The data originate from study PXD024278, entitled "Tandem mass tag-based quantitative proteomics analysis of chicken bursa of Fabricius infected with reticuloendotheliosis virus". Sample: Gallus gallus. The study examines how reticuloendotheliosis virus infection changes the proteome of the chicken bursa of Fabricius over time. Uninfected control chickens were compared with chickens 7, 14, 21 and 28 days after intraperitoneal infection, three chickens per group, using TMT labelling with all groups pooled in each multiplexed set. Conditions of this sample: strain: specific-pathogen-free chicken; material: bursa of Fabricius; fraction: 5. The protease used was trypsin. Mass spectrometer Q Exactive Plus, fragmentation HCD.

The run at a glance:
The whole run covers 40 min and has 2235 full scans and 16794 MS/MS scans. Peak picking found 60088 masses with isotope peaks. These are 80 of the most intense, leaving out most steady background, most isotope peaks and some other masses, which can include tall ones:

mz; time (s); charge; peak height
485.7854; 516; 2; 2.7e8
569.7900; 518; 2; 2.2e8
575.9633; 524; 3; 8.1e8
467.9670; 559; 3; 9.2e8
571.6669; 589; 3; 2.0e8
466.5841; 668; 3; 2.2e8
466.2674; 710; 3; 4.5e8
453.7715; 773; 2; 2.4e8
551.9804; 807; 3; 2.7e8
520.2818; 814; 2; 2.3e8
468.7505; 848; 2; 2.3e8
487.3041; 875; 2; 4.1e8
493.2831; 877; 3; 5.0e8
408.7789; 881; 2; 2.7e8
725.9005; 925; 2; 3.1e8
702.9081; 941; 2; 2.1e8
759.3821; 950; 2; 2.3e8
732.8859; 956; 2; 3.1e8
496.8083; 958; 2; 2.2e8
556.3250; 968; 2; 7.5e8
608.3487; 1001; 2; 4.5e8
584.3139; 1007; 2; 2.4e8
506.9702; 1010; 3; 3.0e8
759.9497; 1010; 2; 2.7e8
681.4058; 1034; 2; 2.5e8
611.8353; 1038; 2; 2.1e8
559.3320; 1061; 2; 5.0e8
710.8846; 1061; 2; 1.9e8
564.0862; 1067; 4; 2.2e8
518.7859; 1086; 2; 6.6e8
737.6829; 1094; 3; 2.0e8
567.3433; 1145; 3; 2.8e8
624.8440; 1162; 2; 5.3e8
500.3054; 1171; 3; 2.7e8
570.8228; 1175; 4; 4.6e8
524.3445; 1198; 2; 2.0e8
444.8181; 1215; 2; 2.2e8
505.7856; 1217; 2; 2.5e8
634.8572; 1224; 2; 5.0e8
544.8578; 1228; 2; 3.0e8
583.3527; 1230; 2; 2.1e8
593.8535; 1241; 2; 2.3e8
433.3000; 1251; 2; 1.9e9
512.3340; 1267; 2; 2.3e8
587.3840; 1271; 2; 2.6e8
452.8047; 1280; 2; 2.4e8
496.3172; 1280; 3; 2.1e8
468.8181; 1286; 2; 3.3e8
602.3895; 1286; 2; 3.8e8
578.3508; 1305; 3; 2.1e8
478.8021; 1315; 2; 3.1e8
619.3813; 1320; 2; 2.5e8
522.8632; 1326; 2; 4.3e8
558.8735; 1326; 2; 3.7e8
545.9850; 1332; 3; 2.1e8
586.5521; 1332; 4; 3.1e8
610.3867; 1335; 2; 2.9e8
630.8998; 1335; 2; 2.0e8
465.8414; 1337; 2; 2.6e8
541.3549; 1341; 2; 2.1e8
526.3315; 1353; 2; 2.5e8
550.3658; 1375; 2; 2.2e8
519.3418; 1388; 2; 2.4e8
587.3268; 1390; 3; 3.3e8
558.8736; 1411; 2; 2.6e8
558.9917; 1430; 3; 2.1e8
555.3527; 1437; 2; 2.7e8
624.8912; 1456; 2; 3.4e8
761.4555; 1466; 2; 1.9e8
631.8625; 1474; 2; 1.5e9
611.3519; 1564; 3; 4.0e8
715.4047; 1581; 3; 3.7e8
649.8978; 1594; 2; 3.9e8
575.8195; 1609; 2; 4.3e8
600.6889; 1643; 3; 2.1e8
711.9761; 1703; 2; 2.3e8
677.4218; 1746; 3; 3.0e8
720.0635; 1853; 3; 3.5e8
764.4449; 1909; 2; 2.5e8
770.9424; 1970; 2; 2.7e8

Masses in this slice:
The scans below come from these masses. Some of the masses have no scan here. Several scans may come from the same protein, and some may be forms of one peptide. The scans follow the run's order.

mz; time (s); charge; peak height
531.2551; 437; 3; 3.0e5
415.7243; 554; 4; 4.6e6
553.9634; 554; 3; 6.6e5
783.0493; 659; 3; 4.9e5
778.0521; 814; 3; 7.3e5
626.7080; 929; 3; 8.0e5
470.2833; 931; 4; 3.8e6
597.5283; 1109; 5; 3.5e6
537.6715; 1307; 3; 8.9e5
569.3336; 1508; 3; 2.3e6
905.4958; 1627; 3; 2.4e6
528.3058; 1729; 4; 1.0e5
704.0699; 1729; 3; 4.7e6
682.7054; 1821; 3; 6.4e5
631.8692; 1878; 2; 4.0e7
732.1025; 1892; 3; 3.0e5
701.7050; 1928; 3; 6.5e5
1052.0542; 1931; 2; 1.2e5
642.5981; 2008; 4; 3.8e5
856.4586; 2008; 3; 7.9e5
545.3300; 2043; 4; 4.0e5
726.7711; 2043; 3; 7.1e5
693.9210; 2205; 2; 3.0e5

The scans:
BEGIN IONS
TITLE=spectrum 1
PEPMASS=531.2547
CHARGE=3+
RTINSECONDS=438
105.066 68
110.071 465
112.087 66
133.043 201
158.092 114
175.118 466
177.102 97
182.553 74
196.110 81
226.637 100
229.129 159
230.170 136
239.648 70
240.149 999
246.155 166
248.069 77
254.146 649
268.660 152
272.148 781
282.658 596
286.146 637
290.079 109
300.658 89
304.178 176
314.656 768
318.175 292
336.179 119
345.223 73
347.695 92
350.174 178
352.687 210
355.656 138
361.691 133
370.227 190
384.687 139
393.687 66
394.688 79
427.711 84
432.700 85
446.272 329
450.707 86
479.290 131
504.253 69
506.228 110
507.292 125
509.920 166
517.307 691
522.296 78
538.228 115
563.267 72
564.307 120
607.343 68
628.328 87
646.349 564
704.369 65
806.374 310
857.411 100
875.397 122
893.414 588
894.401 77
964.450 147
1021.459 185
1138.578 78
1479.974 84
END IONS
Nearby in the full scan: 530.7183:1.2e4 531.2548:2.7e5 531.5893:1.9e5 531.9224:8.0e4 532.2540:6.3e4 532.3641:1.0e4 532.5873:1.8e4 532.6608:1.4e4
Assignment: (+229.16)-M(+15.99)GHGASC(+57.02)EATVAR
Conf.: 99%
Also possible: n/a
Protein: Ankyrin repeat and sterile alpha motif domain containing 1A (ANKS1A, A0A8V1A543)
Explained peaks: H immonium (110.071), R-NH3 immonium (112.087), C(cam) immonium (133.043), y1-NH3 (158.092), y1 (175.118), y2-NH3 (229.129), whole tag (230.170), y2 (246.155), internal-SC(+57.02) (248.069), b3 2+ (286.146), internal-C(+57.02)E (290.079), b4 2+ (314.656), y3 (345.223), b5 2+ (350.174), b2-CH4SO (370.227), b6-H2O 2+ (384.687), b6 2+ (393.687), y7-H2O 2+ (394.688), y4 (446.272), parent-CH4SO 3+ (509.920), y5 (517.307), b8 2+ (538.228), b4-CH4SO (564.307), y6 (646.349), y7 (806.374), y8-H2O (875.397), y8 (893.414), y9 (964.450), y10 (1021.459)

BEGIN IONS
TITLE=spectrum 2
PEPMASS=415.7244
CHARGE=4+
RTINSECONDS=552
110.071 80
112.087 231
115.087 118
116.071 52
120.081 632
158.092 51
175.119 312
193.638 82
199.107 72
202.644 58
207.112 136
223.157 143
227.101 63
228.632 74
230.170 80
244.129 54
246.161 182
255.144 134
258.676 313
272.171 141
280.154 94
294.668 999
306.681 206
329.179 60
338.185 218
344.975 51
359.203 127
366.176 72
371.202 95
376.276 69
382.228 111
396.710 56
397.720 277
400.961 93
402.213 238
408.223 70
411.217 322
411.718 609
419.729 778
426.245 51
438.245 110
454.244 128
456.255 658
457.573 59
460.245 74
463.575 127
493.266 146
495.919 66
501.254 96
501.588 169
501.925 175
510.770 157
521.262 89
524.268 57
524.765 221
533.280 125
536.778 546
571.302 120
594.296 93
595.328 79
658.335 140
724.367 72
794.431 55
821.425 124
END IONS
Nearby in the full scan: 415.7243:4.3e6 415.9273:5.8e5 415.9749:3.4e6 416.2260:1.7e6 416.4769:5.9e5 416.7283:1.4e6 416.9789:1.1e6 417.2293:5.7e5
Assignment: (+229.16)-RSDSFPERPSPR
Conf.: 99%
Also possible: n/a
Protein: Negative elongation factor E (NELFE, A0A3Q2UGX9)
Explained peaks: R-NH3 immonium (112.087), F immonium (120.081), y1-NH3 (158.092), y1 (175.119), b1 2+ (193.638), internal-PE-CO (199.107), internal-PE (227.101), y4 2+ (228.632), whole tag (230.170), y2-NH3 (255.144), y2 (272.171), y7 3+ (280.154), b3 2+ (294.668), y5 2+ (306.681), y8 3+ (329.179), b4 2+ (338.185), y3 (359.203), y6 2+ (371.202), b8 3+ (402.213), parent-H2O 4+ (411.217), b5 2+ (411.718), y7 2+ (419.729), y4-H2O (438.245), y4 (456.255), b6 2+ (460.245), b10 3+ (463.575), y8 2+ (493.266), b7 2+ (524.765), y9 2+ (536.778), b3-NH3 (571.302), y10 2+ (594.296), y5-NH3 (595.328), b4-NH3 (658.335), y6-NH3 (724.367), y7-NH3 (821.425)

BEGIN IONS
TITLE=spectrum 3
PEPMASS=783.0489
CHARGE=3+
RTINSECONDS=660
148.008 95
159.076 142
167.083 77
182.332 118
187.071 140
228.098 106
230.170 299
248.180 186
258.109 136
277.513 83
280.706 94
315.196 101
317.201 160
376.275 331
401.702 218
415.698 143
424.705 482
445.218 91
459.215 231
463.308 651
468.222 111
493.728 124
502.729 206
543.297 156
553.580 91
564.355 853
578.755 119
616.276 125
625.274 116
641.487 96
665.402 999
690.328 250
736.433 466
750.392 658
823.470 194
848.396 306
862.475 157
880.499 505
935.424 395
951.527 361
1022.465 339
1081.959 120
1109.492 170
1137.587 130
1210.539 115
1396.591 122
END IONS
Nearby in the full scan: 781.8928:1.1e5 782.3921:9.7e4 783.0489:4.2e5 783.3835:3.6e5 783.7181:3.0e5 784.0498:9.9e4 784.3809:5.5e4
Assignment: (+229.16)-SPEM(+15.99)GTSSSTGEAGSATTSK(+229.16)
Conf.: 99%
Also possible: n/a
Protein: E2F associated phosphoprotein (EAPP, A0A8V0XJI1)
Explained peaks: internal-GT (159.076), internal-GE (187.071), whole tag (230.170), internal-GEA (258.109), b1 (317.201), y1 (376.275), y2 (463.308), b3 (543.297), y3 (564.355), y4 (665.402), b4 (690.328), y5 (736.433), y6 (823.470), b6 (848.396), y7-H2O (862.475), y7 (880.499), b7 (935.424), y8 (951.527), b8 (1022.465), b9 (1109.492), y10 (1137.587), b10 (1210.539), b12 (1396.591)

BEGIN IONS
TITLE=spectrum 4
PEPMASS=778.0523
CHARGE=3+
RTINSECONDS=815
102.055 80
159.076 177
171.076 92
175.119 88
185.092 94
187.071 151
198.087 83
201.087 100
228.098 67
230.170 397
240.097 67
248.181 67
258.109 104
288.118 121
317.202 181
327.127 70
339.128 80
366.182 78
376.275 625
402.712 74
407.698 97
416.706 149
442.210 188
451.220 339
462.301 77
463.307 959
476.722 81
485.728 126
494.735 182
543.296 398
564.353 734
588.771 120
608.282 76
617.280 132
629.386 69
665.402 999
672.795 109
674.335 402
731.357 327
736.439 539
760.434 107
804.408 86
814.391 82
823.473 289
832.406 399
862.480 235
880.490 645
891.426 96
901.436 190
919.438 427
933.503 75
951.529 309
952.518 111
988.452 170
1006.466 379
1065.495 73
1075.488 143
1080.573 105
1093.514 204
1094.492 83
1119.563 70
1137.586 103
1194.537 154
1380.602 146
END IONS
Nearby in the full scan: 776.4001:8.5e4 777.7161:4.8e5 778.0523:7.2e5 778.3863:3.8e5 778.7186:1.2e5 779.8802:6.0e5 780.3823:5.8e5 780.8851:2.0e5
Assignment: (+229.16)-SPEMGTSSSTGEAGSATTSK(+229.16) as its M+1 isotope
Conf.: 99%
Also possible: n/a
Protein: E2F associated phosphoprotein (EAPP, A0A8V0XJI1)
Explained peaks: E immonium (102.055), internal-GT (159.076), internal-GE (187.071), internal-EA (201.087), whole tag (230.170), internal-GEA-H2O (240.097), internal-GEA (258.109), internal-TGE (288.118), b1 (317.202), y1 (376.275), y2 (463.307), b3 (543.296), y3 (564.353), y4 (665.402), b4 (674.335), b5 (731.357), y5 (736.439), a6 (804.408), b6-H2O (814.391), y6 (823.473), b6 (832.406), y7-H2O (862.480), y7 (880.490), b7-H2O (901.436), b7 (919.438), y8 (951.529), b8-H2O (988.452), b8 (1006.466), b9-H2O (1075.488), y9 (1080.573), y10 (1137.586), b10 (1194.537), b12 (1380.602)

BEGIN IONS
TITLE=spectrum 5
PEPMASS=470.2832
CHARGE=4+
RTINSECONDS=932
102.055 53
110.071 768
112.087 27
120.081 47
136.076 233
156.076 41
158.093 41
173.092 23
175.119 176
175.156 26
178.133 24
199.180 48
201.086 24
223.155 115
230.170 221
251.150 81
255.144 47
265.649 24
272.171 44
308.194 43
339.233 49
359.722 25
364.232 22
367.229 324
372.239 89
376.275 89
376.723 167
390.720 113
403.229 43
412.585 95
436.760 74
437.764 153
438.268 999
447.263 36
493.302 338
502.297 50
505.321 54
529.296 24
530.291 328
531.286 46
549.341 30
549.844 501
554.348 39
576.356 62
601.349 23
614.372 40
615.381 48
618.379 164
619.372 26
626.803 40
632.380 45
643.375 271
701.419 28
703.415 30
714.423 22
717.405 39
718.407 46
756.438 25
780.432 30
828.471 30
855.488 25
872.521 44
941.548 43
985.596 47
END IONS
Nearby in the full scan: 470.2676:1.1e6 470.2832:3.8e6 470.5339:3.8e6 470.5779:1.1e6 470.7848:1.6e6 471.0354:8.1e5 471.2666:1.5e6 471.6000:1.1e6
Assignment: (+229.16)-HYLHLIENK(+229.16)PR
Conf.: 99%
Also possible: n/a
Protein: Phenylalanine--tRNA ligase beta subunit (FARSB, Q5ZJ61)
Explained peaks: E immonium (102.055), H immonium (110.071), R-NH3 immonium (112.087), Y immonium (136.076), y1-NH3 (158.093), y1 (175.119), internal-LH-CO (223.155), whole tag (230.170), internal-LH (251.150), y2-NH3 (255.144), b2 2+ (265.649), y2 (272.171), a1 (339.233), internal-LHL (364.232), b1 (367.229), y4 2+ (372.239), b4 2+ (390.720), y8 3+ (412.585), y5 2+ (436.760), b5 2+ (447.263), y6 2+ (493.302), a2 (502.297), b2 (530.291), y7 2+ (549.844), internal-ENK(+229.16) (601.349), a3 (615.381), y8 2+ (618.379), b3 (643.375), b4 (780.432), y5-NH3 (855.488), y5 (872.521), y6 (985.596)

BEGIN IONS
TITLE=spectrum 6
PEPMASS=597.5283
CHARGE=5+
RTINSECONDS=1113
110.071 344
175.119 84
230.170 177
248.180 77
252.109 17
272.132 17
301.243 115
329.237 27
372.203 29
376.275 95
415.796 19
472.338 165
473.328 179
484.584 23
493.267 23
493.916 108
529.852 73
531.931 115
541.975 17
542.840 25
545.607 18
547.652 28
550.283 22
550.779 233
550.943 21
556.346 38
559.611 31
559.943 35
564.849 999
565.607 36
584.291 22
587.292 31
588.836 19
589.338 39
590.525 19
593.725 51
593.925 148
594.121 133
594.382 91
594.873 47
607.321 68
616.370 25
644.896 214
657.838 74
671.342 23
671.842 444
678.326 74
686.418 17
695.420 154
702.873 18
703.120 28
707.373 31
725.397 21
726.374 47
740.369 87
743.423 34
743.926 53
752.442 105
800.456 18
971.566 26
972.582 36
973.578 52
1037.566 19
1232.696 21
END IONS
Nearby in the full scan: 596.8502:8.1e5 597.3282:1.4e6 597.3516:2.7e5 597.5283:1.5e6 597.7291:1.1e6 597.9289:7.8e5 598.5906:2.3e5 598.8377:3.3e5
Assignment: (+229.16)-GEGNRIEDLEHNTTEDLK(+229.16)PK(+229.16) as its M+1 isotope
Conf.: 99%
Also possible: n/a
Protein: LRR binding FLII interacting protein 1 (LRRFIP1, A0A8V0YDF0)
Explained peaks: H immonium (110.071), whole tag (230.170), internal-HN (252.109), b5 2+ (372.203), y1 (376.275), y3 2+ (415.796), y4 2+ (472.338), y2 (473.328), b7 2+ (493.267), b11 3+ (493.916), y5 2+ (529.852), b12 3+ (531.931), y10 3+ (547.652), b8 2+ (550.779), b4 (587.292), parent-H2O 5+ (593.725), parent-NH3 5+ (593.925), parent-NH3 5+ M+1 (594.121), b9 2+ (607.321), y7 2+ (644.896), b10 2+ (671.842), y8-H2O 2+ (686.418), y8 2+ (695.420), b5-NH3 (726.374), b11 2+ (740.369), y9-NH3 2+ (743.926), y9 2+ (752.442)

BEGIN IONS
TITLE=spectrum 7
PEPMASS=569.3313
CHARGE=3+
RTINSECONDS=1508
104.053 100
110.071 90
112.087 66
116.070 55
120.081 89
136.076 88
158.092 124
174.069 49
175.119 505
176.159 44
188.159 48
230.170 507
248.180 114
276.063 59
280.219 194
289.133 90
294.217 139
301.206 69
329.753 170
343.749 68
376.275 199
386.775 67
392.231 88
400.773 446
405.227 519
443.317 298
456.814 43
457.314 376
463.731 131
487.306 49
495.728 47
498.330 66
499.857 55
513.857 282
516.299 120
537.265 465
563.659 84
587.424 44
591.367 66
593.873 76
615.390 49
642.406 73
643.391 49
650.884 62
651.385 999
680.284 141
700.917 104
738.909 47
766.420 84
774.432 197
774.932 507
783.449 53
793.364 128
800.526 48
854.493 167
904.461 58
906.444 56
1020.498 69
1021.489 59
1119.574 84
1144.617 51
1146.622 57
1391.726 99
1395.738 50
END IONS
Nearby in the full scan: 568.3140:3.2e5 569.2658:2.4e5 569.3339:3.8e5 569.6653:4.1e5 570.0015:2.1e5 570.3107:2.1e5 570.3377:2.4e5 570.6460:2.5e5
Assignment: (+229.16)-K(+229.16)VNLIC(+57.02)DVMR
Conf.: 99%
Also possible: n/a
Protein: Elongator complex protein 1 (IKBKAP, A0A8V0Y4F4)
Explained peaks: M immonium (104.053), R-NH3 immonium (112.087), y1-NH3 (158.092), y1 (175.119), whole tag (230.170), internal-C(+57.02)D (276.063), y2-NH3 (289.133), b1 2+ (294.217), b2 2+ (343.749), b3 2+ (400.773), y3 (405.227), b4 2+ (457.314), b5 2+ (513.857), parent-NH3 3+ (563.659), b1 (587.424), b6 2+ (593.873), b7 2+ (651.385), y5 (680.284), b8 2+ (700.917), y6 (793.364), b3 (800.526), y7 (906.444), y8 (1020.498), y9 (1119.574)

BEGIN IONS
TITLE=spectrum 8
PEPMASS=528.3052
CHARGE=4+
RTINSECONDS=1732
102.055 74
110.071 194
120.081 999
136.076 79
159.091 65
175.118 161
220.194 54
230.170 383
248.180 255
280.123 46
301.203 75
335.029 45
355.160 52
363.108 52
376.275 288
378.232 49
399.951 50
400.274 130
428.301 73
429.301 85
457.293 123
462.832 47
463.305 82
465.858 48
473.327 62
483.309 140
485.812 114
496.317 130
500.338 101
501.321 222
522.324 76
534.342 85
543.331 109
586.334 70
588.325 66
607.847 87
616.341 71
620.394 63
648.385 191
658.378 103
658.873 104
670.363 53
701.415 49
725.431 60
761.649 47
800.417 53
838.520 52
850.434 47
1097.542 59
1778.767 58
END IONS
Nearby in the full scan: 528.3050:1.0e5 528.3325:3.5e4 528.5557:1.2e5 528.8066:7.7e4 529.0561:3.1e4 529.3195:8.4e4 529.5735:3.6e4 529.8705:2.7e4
Assignment: (+229.16)-AVTFFTEDDK(+229.16)PLLR
Conf.: 99%
Also possible: n/a
Protein: Probable ATP-dependent RNA helicase DDX52 (DDX52, Q5F3Y6)
Explained peaks: E immonium (102.055), F immonium (120.081), y1 (175.118), whole tag (230.170), b1 (301.203), b2 (400.274), y5 2+ (428.301), a3 (473.327), b3-H2O (483.309), y6 2+ (485.812), b3 (501.321), y7 2+ (543.331), y8 2+ (607.847), a4 (620.394), b4 (648.385), y9 2+ (658.378), y9 2+ M+1 (658.873)

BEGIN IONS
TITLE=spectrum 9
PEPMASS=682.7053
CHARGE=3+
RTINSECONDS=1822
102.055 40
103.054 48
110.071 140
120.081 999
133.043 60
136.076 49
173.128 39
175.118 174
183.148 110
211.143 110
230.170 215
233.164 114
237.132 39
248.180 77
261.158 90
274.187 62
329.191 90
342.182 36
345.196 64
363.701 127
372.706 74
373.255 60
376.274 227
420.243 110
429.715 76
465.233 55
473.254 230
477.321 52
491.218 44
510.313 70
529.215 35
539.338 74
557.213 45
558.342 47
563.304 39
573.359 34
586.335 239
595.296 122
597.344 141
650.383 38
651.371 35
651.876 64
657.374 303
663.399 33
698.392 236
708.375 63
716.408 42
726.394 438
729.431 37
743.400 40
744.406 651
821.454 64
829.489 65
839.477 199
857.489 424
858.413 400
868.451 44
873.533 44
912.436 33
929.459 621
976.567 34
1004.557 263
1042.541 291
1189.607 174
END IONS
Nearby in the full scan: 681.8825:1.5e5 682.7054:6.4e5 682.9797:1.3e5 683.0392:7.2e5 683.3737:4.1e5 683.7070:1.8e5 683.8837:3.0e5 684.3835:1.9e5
Assignment: (+229.16)-DQLASIFLAC(+57.02)TSHVVR
Conf.: 99%
Also possible: n/a
Protein: Probable ATP-dependent RNA helicase DDX52 (DDX52, Q5F3Y6)
Explained peaks: H immonium (110.071), F immonium (120.081), C(cam) immonium (133.043), y1 (175.118), whole tag (230.170), internal-IF-CO (233.164), internal-HV (237.132), internal-IF (261.158), y2 (274.187), b1 (345.196), y3 (373.255), y7 2+ (429.715), y8 2+ (465.233), b2 (473.254), y4 (510.313), a3 (558.342), b3 (586.335), y5 (597.344), b4 (657.374), y6 (698.392), a5 (716.408), b5-H2O (726.394), b5 (744.406), a6 (829.489), b6-H2O (839.477), b6 (857.489), y8-NH3 (912.436), y8 (929.459), a7 (976.567), b7 (1004.557), y9 (1042.541), y10 (1189.607)

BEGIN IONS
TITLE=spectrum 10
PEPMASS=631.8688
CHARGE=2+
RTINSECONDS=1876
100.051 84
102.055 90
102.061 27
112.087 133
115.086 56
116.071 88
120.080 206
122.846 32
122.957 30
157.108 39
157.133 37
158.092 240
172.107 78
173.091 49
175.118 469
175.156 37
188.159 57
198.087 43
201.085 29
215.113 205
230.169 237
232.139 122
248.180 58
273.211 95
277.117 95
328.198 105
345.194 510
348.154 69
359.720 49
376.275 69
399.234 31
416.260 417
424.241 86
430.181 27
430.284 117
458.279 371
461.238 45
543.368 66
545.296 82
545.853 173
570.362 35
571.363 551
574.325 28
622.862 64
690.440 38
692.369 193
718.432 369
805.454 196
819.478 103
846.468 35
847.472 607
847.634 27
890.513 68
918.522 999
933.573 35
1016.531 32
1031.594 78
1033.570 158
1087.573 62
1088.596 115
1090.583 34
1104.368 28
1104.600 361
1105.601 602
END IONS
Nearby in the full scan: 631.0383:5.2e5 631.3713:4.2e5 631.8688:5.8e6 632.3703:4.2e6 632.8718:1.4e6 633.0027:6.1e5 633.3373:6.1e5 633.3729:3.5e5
Assignment: (+229.16)-DLLFEALGR
Conf.: 99%
Also possible: n/a
Protein: Phenylalanine--tRNA ligase beta subunit (FARSB, Q5ZJ61)
Explained peaks: E immonium (102.055), R-NH3 immonium (112.087), F immonium (120.080), y1-H2O (157.108), y1-NH3 (158.092), internal-EA-CO (173.091), y1 (175.118), internal-EA (201.085), y2-NH3 (215.113), whole tag (230.169), y2 (232.139), internal-FE (277.117), y3-NH3 (328.198), b1 (345.194), internal-FEA (348.154), y4-NH3 (399.234), y4 (416.260), a2 (430.284), b2 (458.279), internal-LFEA (461.238), a3 (543.368), b3 (571.363), parent-H2O 2+ (622.862), a4 (690.440), y6 (692.369), b4 (718.432), y7 (805.454), a5 (819.478), b5 (847.472), b7 (1031.594)

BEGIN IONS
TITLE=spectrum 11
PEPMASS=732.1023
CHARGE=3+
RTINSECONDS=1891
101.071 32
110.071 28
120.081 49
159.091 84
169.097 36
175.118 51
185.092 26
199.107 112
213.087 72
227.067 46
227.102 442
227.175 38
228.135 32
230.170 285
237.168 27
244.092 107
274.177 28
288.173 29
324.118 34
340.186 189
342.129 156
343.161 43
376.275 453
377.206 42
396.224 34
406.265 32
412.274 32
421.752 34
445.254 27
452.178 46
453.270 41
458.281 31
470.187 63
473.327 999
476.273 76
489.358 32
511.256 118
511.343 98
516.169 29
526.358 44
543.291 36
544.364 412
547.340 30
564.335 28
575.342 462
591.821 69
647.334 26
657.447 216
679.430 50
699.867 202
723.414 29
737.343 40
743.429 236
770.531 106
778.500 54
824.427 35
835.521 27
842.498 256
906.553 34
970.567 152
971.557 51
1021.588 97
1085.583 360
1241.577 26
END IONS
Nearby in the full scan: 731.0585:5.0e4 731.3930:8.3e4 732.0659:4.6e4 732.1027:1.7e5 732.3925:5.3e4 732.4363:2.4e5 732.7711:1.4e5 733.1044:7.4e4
Assignment: (+229.16)-M(+15.99)VVPAVQDPELLIAPK(+229.16)
Conf.: 99%
Also possible: n/a
Protein: Elongator complex protein 1 (IKBKAP, A0A8V0Y4F4)
Explained peaks: Q immonium (101.071), internal-PA (169.097), internal-DP-CO (185.092), internal-PE-CO (199.107), internal-DP (213.087), internal-PE (227.102), internal-LL (227.175), internal-VQ (228.135), whole tag (230.170), y2 2+ (237.168), internal-QD (244.092), internal-DPE-H2O (324.118), internal-PEL (340.186), internal-DPE (342.129), internal-VQD (343.161), y1 (376.275), b1 (377.206), internal-PAVQ (396.224), b2-CH4SO (412.274), internal-PELL (453.270), internal-QDPE (470.187), y2 (473.327), b2 (476.273), b3-CH4SO (511.343), y3-H2O (526.358), y3 (544.364), a3 (547.340), b3 (575.342), y4 (657.447), b5-CH4SO (679.430), b5 (743.429), y5 (770.531), b6-CH4SO (778.500), b6 (842.498), b7-CH4SO (906.553), b8-CH4SO (1021.588), b8 (1085.583)

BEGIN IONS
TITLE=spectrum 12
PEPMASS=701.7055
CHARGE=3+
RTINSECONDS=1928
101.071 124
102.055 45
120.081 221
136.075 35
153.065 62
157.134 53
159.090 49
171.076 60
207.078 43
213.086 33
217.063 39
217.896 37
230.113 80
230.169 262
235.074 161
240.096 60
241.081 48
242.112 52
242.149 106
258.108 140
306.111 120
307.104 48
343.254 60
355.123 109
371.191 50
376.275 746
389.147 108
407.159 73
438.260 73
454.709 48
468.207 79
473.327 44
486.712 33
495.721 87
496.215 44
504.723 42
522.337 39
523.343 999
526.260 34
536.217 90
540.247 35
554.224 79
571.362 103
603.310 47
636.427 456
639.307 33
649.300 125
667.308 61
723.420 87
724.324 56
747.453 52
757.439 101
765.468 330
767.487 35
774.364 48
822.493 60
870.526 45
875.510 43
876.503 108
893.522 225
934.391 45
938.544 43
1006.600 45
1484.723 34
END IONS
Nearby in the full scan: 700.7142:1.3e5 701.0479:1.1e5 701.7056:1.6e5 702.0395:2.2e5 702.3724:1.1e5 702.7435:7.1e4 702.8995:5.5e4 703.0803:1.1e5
Assignment: M(+15.99)SATFIGNSTAIQELFK(+229.16)
Conf.: 99%
Also possible: n/a
Protein: Tubulin beta-2 chain (P32882)
Explained peaks: Q immonium (101.071), E immonium (102.055), F immonium (120.081), b2-CH4SO (171.076), a2 (207.078), b2-H2O (217.063), internal-QE-CO (230.113), whole tag (230.169), b2 (235.074), internal-QE-H2O (240.096), b3-CH4SO (242.112), internal-IQ (242.149), internal-QE (258.108), b3 (306.111), internal-IQE (371.191), y1 (376.275), b4-H2O (389.147), b4 (407.159), y5-H2O 2+ (438.260), y2 (523.343), b5-H2O (536.217), b5 (554.224), b6-CH4SO (603.310), y3 (636.427), b6-H2O (649.300), b6 (667.308), b7 (724.324), y4-H2O (747.453), y4 (765.468), y5-H2O (875.510), y5-NH3 (876.503), y5 (893.522), y6 (1006.600)

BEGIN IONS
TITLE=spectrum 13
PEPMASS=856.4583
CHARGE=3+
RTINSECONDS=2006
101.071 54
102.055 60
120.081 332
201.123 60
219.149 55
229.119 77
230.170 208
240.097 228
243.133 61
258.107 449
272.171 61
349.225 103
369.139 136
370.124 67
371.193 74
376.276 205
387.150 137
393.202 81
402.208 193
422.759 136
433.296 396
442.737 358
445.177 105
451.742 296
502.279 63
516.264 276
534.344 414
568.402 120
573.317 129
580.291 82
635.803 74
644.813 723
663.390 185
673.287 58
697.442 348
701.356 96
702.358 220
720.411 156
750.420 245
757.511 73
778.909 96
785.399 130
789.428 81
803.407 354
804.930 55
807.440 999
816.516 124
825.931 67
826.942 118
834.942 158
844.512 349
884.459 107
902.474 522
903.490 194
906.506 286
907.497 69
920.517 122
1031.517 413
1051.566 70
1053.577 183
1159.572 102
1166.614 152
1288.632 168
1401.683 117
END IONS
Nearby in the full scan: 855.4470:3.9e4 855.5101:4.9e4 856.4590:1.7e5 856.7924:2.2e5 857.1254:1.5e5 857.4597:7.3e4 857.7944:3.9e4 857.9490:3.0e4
Assignment: (+229.16)-NSAAETVEQELLFVGSETGK(+229.16)
Conf.: 99%
Also possible: n/a
Protein: Probable ATP-dependent RNA helicase DDX52 (DDX52, Q5F3Y6)
Explained peaks: Q immonium (101.071), E immonium (102.055), F immonium (120.081), internal-TV (201.123), internal-VE (229.119), whole tag (230.170), internal-EQ-H2O (240.097), internal-EL (243.133), internal-EQ (258.107), internal-EQE-H2O (369.139), internal-QEL (371.193), y1 (376.276), internal-EQE (387.150), y2 (433.296), b3 (502.279), y3 (534.344), b4 (573.317), y4 (663.390), b5 (702.358), y5 (750.420), b6-H2O (785.399), y6-H2O (789.428), b6 (803.407), y6 (807.440), b7-H2O (884.459), b7 (902.474), y7 (906.506), b8 (1031.517), y8 (1053.577), b9 (1159.572), b10 (1288.632), b11 (1401.683)

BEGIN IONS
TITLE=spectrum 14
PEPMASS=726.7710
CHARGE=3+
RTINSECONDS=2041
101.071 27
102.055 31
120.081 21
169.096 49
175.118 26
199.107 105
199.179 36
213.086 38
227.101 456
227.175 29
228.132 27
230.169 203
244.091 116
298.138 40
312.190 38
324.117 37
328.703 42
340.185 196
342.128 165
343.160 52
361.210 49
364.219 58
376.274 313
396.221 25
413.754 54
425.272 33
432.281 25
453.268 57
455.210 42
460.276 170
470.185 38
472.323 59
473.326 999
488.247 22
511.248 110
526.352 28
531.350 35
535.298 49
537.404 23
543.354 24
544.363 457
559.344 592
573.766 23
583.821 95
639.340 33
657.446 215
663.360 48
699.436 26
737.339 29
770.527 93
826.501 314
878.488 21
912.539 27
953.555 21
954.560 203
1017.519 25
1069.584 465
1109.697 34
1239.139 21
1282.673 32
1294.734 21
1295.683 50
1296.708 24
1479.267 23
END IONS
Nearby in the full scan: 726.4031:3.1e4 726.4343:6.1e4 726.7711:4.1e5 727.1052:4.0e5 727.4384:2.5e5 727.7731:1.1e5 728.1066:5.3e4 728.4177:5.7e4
Compared with scan 11, this peptide measures about 15.99 Da lighter. The peaks in common include that scan's y1, y2, y3, y4 and y5. Moved by the same mass: scan 11's b1 to 361.210, b2 to 460.276, b3 to 559.344, b6 to 826.501, b8 to 1069.584.
Assignment: (+229.16)-MVVPAVQDPELLIAPK(+229.16)
Conf.: 99%
Also possible: n/a
Protein: Elongator complex protein 1 (IKBKAP, A0A8V0Y4F4)
Explained peaks: Q immonium (101.071), E immonium (102.055), internal-PA (169.096), internal-PE-CO (199.107), internal-LL-CO (199.179), internal-DP (213.086), internal-PE (227.101), internal-LL (227.175), internal-VQ (228.132), whole tag (230.169), internal-QD (244.091), internal-DPE-H2O (324.117), internal-PEL (340.185), internal-DPE (342.128), internal-VQD (343.160), b1 (361.210), y1 (376.274), internal-PAVQ (396.221), a2 (432.281), internal-PELL (453.268), internal-DPEL (455.210), b2 (460.276), internal-QDPE (470.185), y2 (473.326), internal-PAVQD (511.248), y3-H2O (526.352), a3 (531.350), y3 (544.363), b3 (559.344), y4 (657.446), y5 (770.527), b6 (826.501), b7 (954.560), b8 (1069.584), y8 (1109.697), b10 (1295.683)

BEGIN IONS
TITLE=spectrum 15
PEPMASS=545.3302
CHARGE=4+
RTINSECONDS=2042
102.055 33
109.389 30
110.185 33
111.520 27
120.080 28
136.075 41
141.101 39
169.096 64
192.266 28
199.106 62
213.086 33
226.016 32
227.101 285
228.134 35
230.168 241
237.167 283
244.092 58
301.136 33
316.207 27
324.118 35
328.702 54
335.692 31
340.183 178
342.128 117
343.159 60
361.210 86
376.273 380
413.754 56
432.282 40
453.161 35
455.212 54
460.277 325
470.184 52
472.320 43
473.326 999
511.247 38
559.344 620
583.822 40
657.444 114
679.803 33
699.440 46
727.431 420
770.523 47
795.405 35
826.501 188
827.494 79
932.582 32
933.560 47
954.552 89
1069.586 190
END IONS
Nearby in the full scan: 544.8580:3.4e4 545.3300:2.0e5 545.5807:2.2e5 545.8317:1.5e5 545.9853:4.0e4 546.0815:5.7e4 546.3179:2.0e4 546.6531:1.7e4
Same neutral mass as scan 14, in a different charge state and at about the same time. Recurring here: scan 14's b3, b6, b7, b8, y1, y2, y4 and y5.
Assignment: (+229.16)-MVVPAVQDPELLIAPK(+229.16)
Conf.: 99%
Also possible: n/a
Protein: Elongator complex protein 1 (IKBKAP, A0A8V0Y4F4)
Explained peaks: E immonium (102.055), internal-PA-CO (141.101), internal-PA (169.096), internal-PE-CO (199.106), internal-DP (213.086), internal-PE (227.101), internal-VQ (228.134), whole tag (230.168), y2 2+ (237.167), internal-QD (244.092), internal-DPE-H2O (324.118), internal-PEL (340.183), internal-DPE (342.128), internal-VQD (343.159), b1 (361.210), y1 (376.273), a2 (432.282), internal-DPEL (455.212), b2 (460.277), internal-QDPE (470.184), y2 (473.326), internal-PAVQD (511.247), b3 (559.344), y4 (657.444), a5 (699.440), b5 (727.431), y5 (770.523), b6 (826.501), b7 (954.552), b8 (1069.586)

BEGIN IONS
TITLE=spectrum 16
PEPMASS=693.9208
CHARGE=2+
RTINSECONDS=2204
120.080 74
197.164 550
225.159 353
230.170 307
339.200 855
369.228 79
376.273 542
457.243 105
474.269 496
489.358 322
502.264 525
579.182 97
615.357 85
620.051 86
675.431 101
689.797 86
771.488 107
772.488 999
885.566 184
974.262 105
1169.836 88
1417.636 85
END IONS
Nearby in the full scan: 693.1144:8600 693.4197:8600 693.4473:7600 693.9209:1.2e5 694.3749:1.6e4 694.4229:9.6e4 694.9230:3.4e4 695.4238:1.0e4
Assignment: (+229.16)-TGNLPAVEK(+229.16)
Conf.: 70%
Also possible: n/a
Protein: Ankyrin repeat and sterile alpha motif domain containing 1A (ANKS1A, A0A8V1A543), if the peptide is right
Explained peaks: whole tag (230.170), y1 (376.273), b4 (615.357), y4 (675.431), y5 (772.488), y6 (885.566)

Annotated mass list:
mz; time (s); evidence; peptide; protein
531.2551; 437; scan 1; (+229.16)-M(+15.99)GHGASC(+57.02)EATVAR; ANKS1A
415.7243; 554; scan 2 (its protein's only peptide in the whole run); (+229.16)-RSDSFPERPSPR; NELFE (rests on one peptide)
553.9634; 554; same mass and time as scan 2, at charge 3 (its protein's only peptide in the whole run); (+229.16)-RSDSFPERPSPR; NELFE (rests on one peptide)
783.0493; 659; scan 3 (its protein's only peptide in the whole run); (+229.16)-SPEM(+15.99)GTSSSTGEAGSATTSK(+229.16); EAPP (rests on one peptide)
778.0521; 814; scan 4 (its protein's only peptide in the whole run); (+229.16)-SPEMGTSSSTGEAGSATTSK(+229.16) as its M+1 isotope; EAPP (rests on one peptide)
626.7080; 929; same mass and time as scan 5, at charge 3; (+229.16)-HYLHLIENK(+229.16)PR; FARSB
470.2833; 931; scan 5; (+229.16)-HYLHLIENK(+229.16)PR; FARSB
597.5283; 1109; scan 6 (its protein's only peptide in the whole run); (+229.16)-GEGNRIEDLEHNTTEDLK(+229.16)PK(+229.16) as its M+1 isotope; LRRFIP1 (rests on one peptide)
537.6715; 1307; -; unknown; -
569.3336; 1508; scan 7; (+229.16)-K(+229.16)VNLIC(+57.02)DVMR; IKBKAP
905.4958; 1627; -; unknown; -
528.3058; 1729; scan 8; (+229.16)-AVTFFTEDDK(+229.16)PLLR; DDX52
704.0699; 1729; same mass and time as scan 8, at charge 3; (+229.16)-AVTFFTEDDK(+229.16)PLLR; DDX52
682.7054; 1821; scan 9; (+229.16)-DQLASIFLAC(+57.02)TSHVVR; DDX52
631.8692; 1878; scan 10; (+229.16)-DLLFEALGR; FARSB
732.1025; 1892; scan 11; (+229.16)-M(+15.99)VVPAVQDPELLIAPK(+229.16); IKBKAP
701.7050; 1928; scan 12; M(+15.99)SATFIGNSTAIQELFK(+229.16); Tubulin beta-2 chain (P32882)
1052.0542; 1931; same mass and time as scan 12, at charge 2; M(+15.99)SATFIGNSTAIQELFK(+229.16); Tubulin beta-2 chain (P32882)
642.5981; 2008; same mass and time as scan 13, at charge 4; (+229.16)-NSAAETVEQELLFVGSETGK(+229.16); DDX52
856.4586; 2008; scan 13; (+229.16)-NSAAETVEQELLFVGSETGK(+229.16); DDX52
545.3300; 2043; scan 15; (+229.16)-MVVPAVQDPELLIAPK(+229.16); IKBKAP
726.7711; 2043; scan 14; (+229.16)-MVVPAVQDPELLIAPK(+229.16); IKBKAP
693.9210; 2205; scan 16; (+229.16)-TGNLPAVEK(+229.16) (uncertain); ANKS1A, if the peptide is right

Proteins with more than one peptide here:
- Scans 5 and 10: 2 peptides of Phenylalanine--tRNA ligase beta subunit (FARSB, Q5ZJ61). These scans cover residues 9-17 and 210-220 of its 589 residues.
- Scans 7, 11, 14 and 15: 2 peptides of Elongator complex protein 1 (IKBKAP, A0A8V0Y4F4). These scans cover residues 816-825 and 1306-1321 of its 1334 residues.
- Scans 8, 9 and 13: 3 peptides of Probable ATP-dependent RNA helicase DDX52 (DDX52, Q5F3Y6). These scans cover residues 327-342, 374-393 and 506-519 of its 603 residues.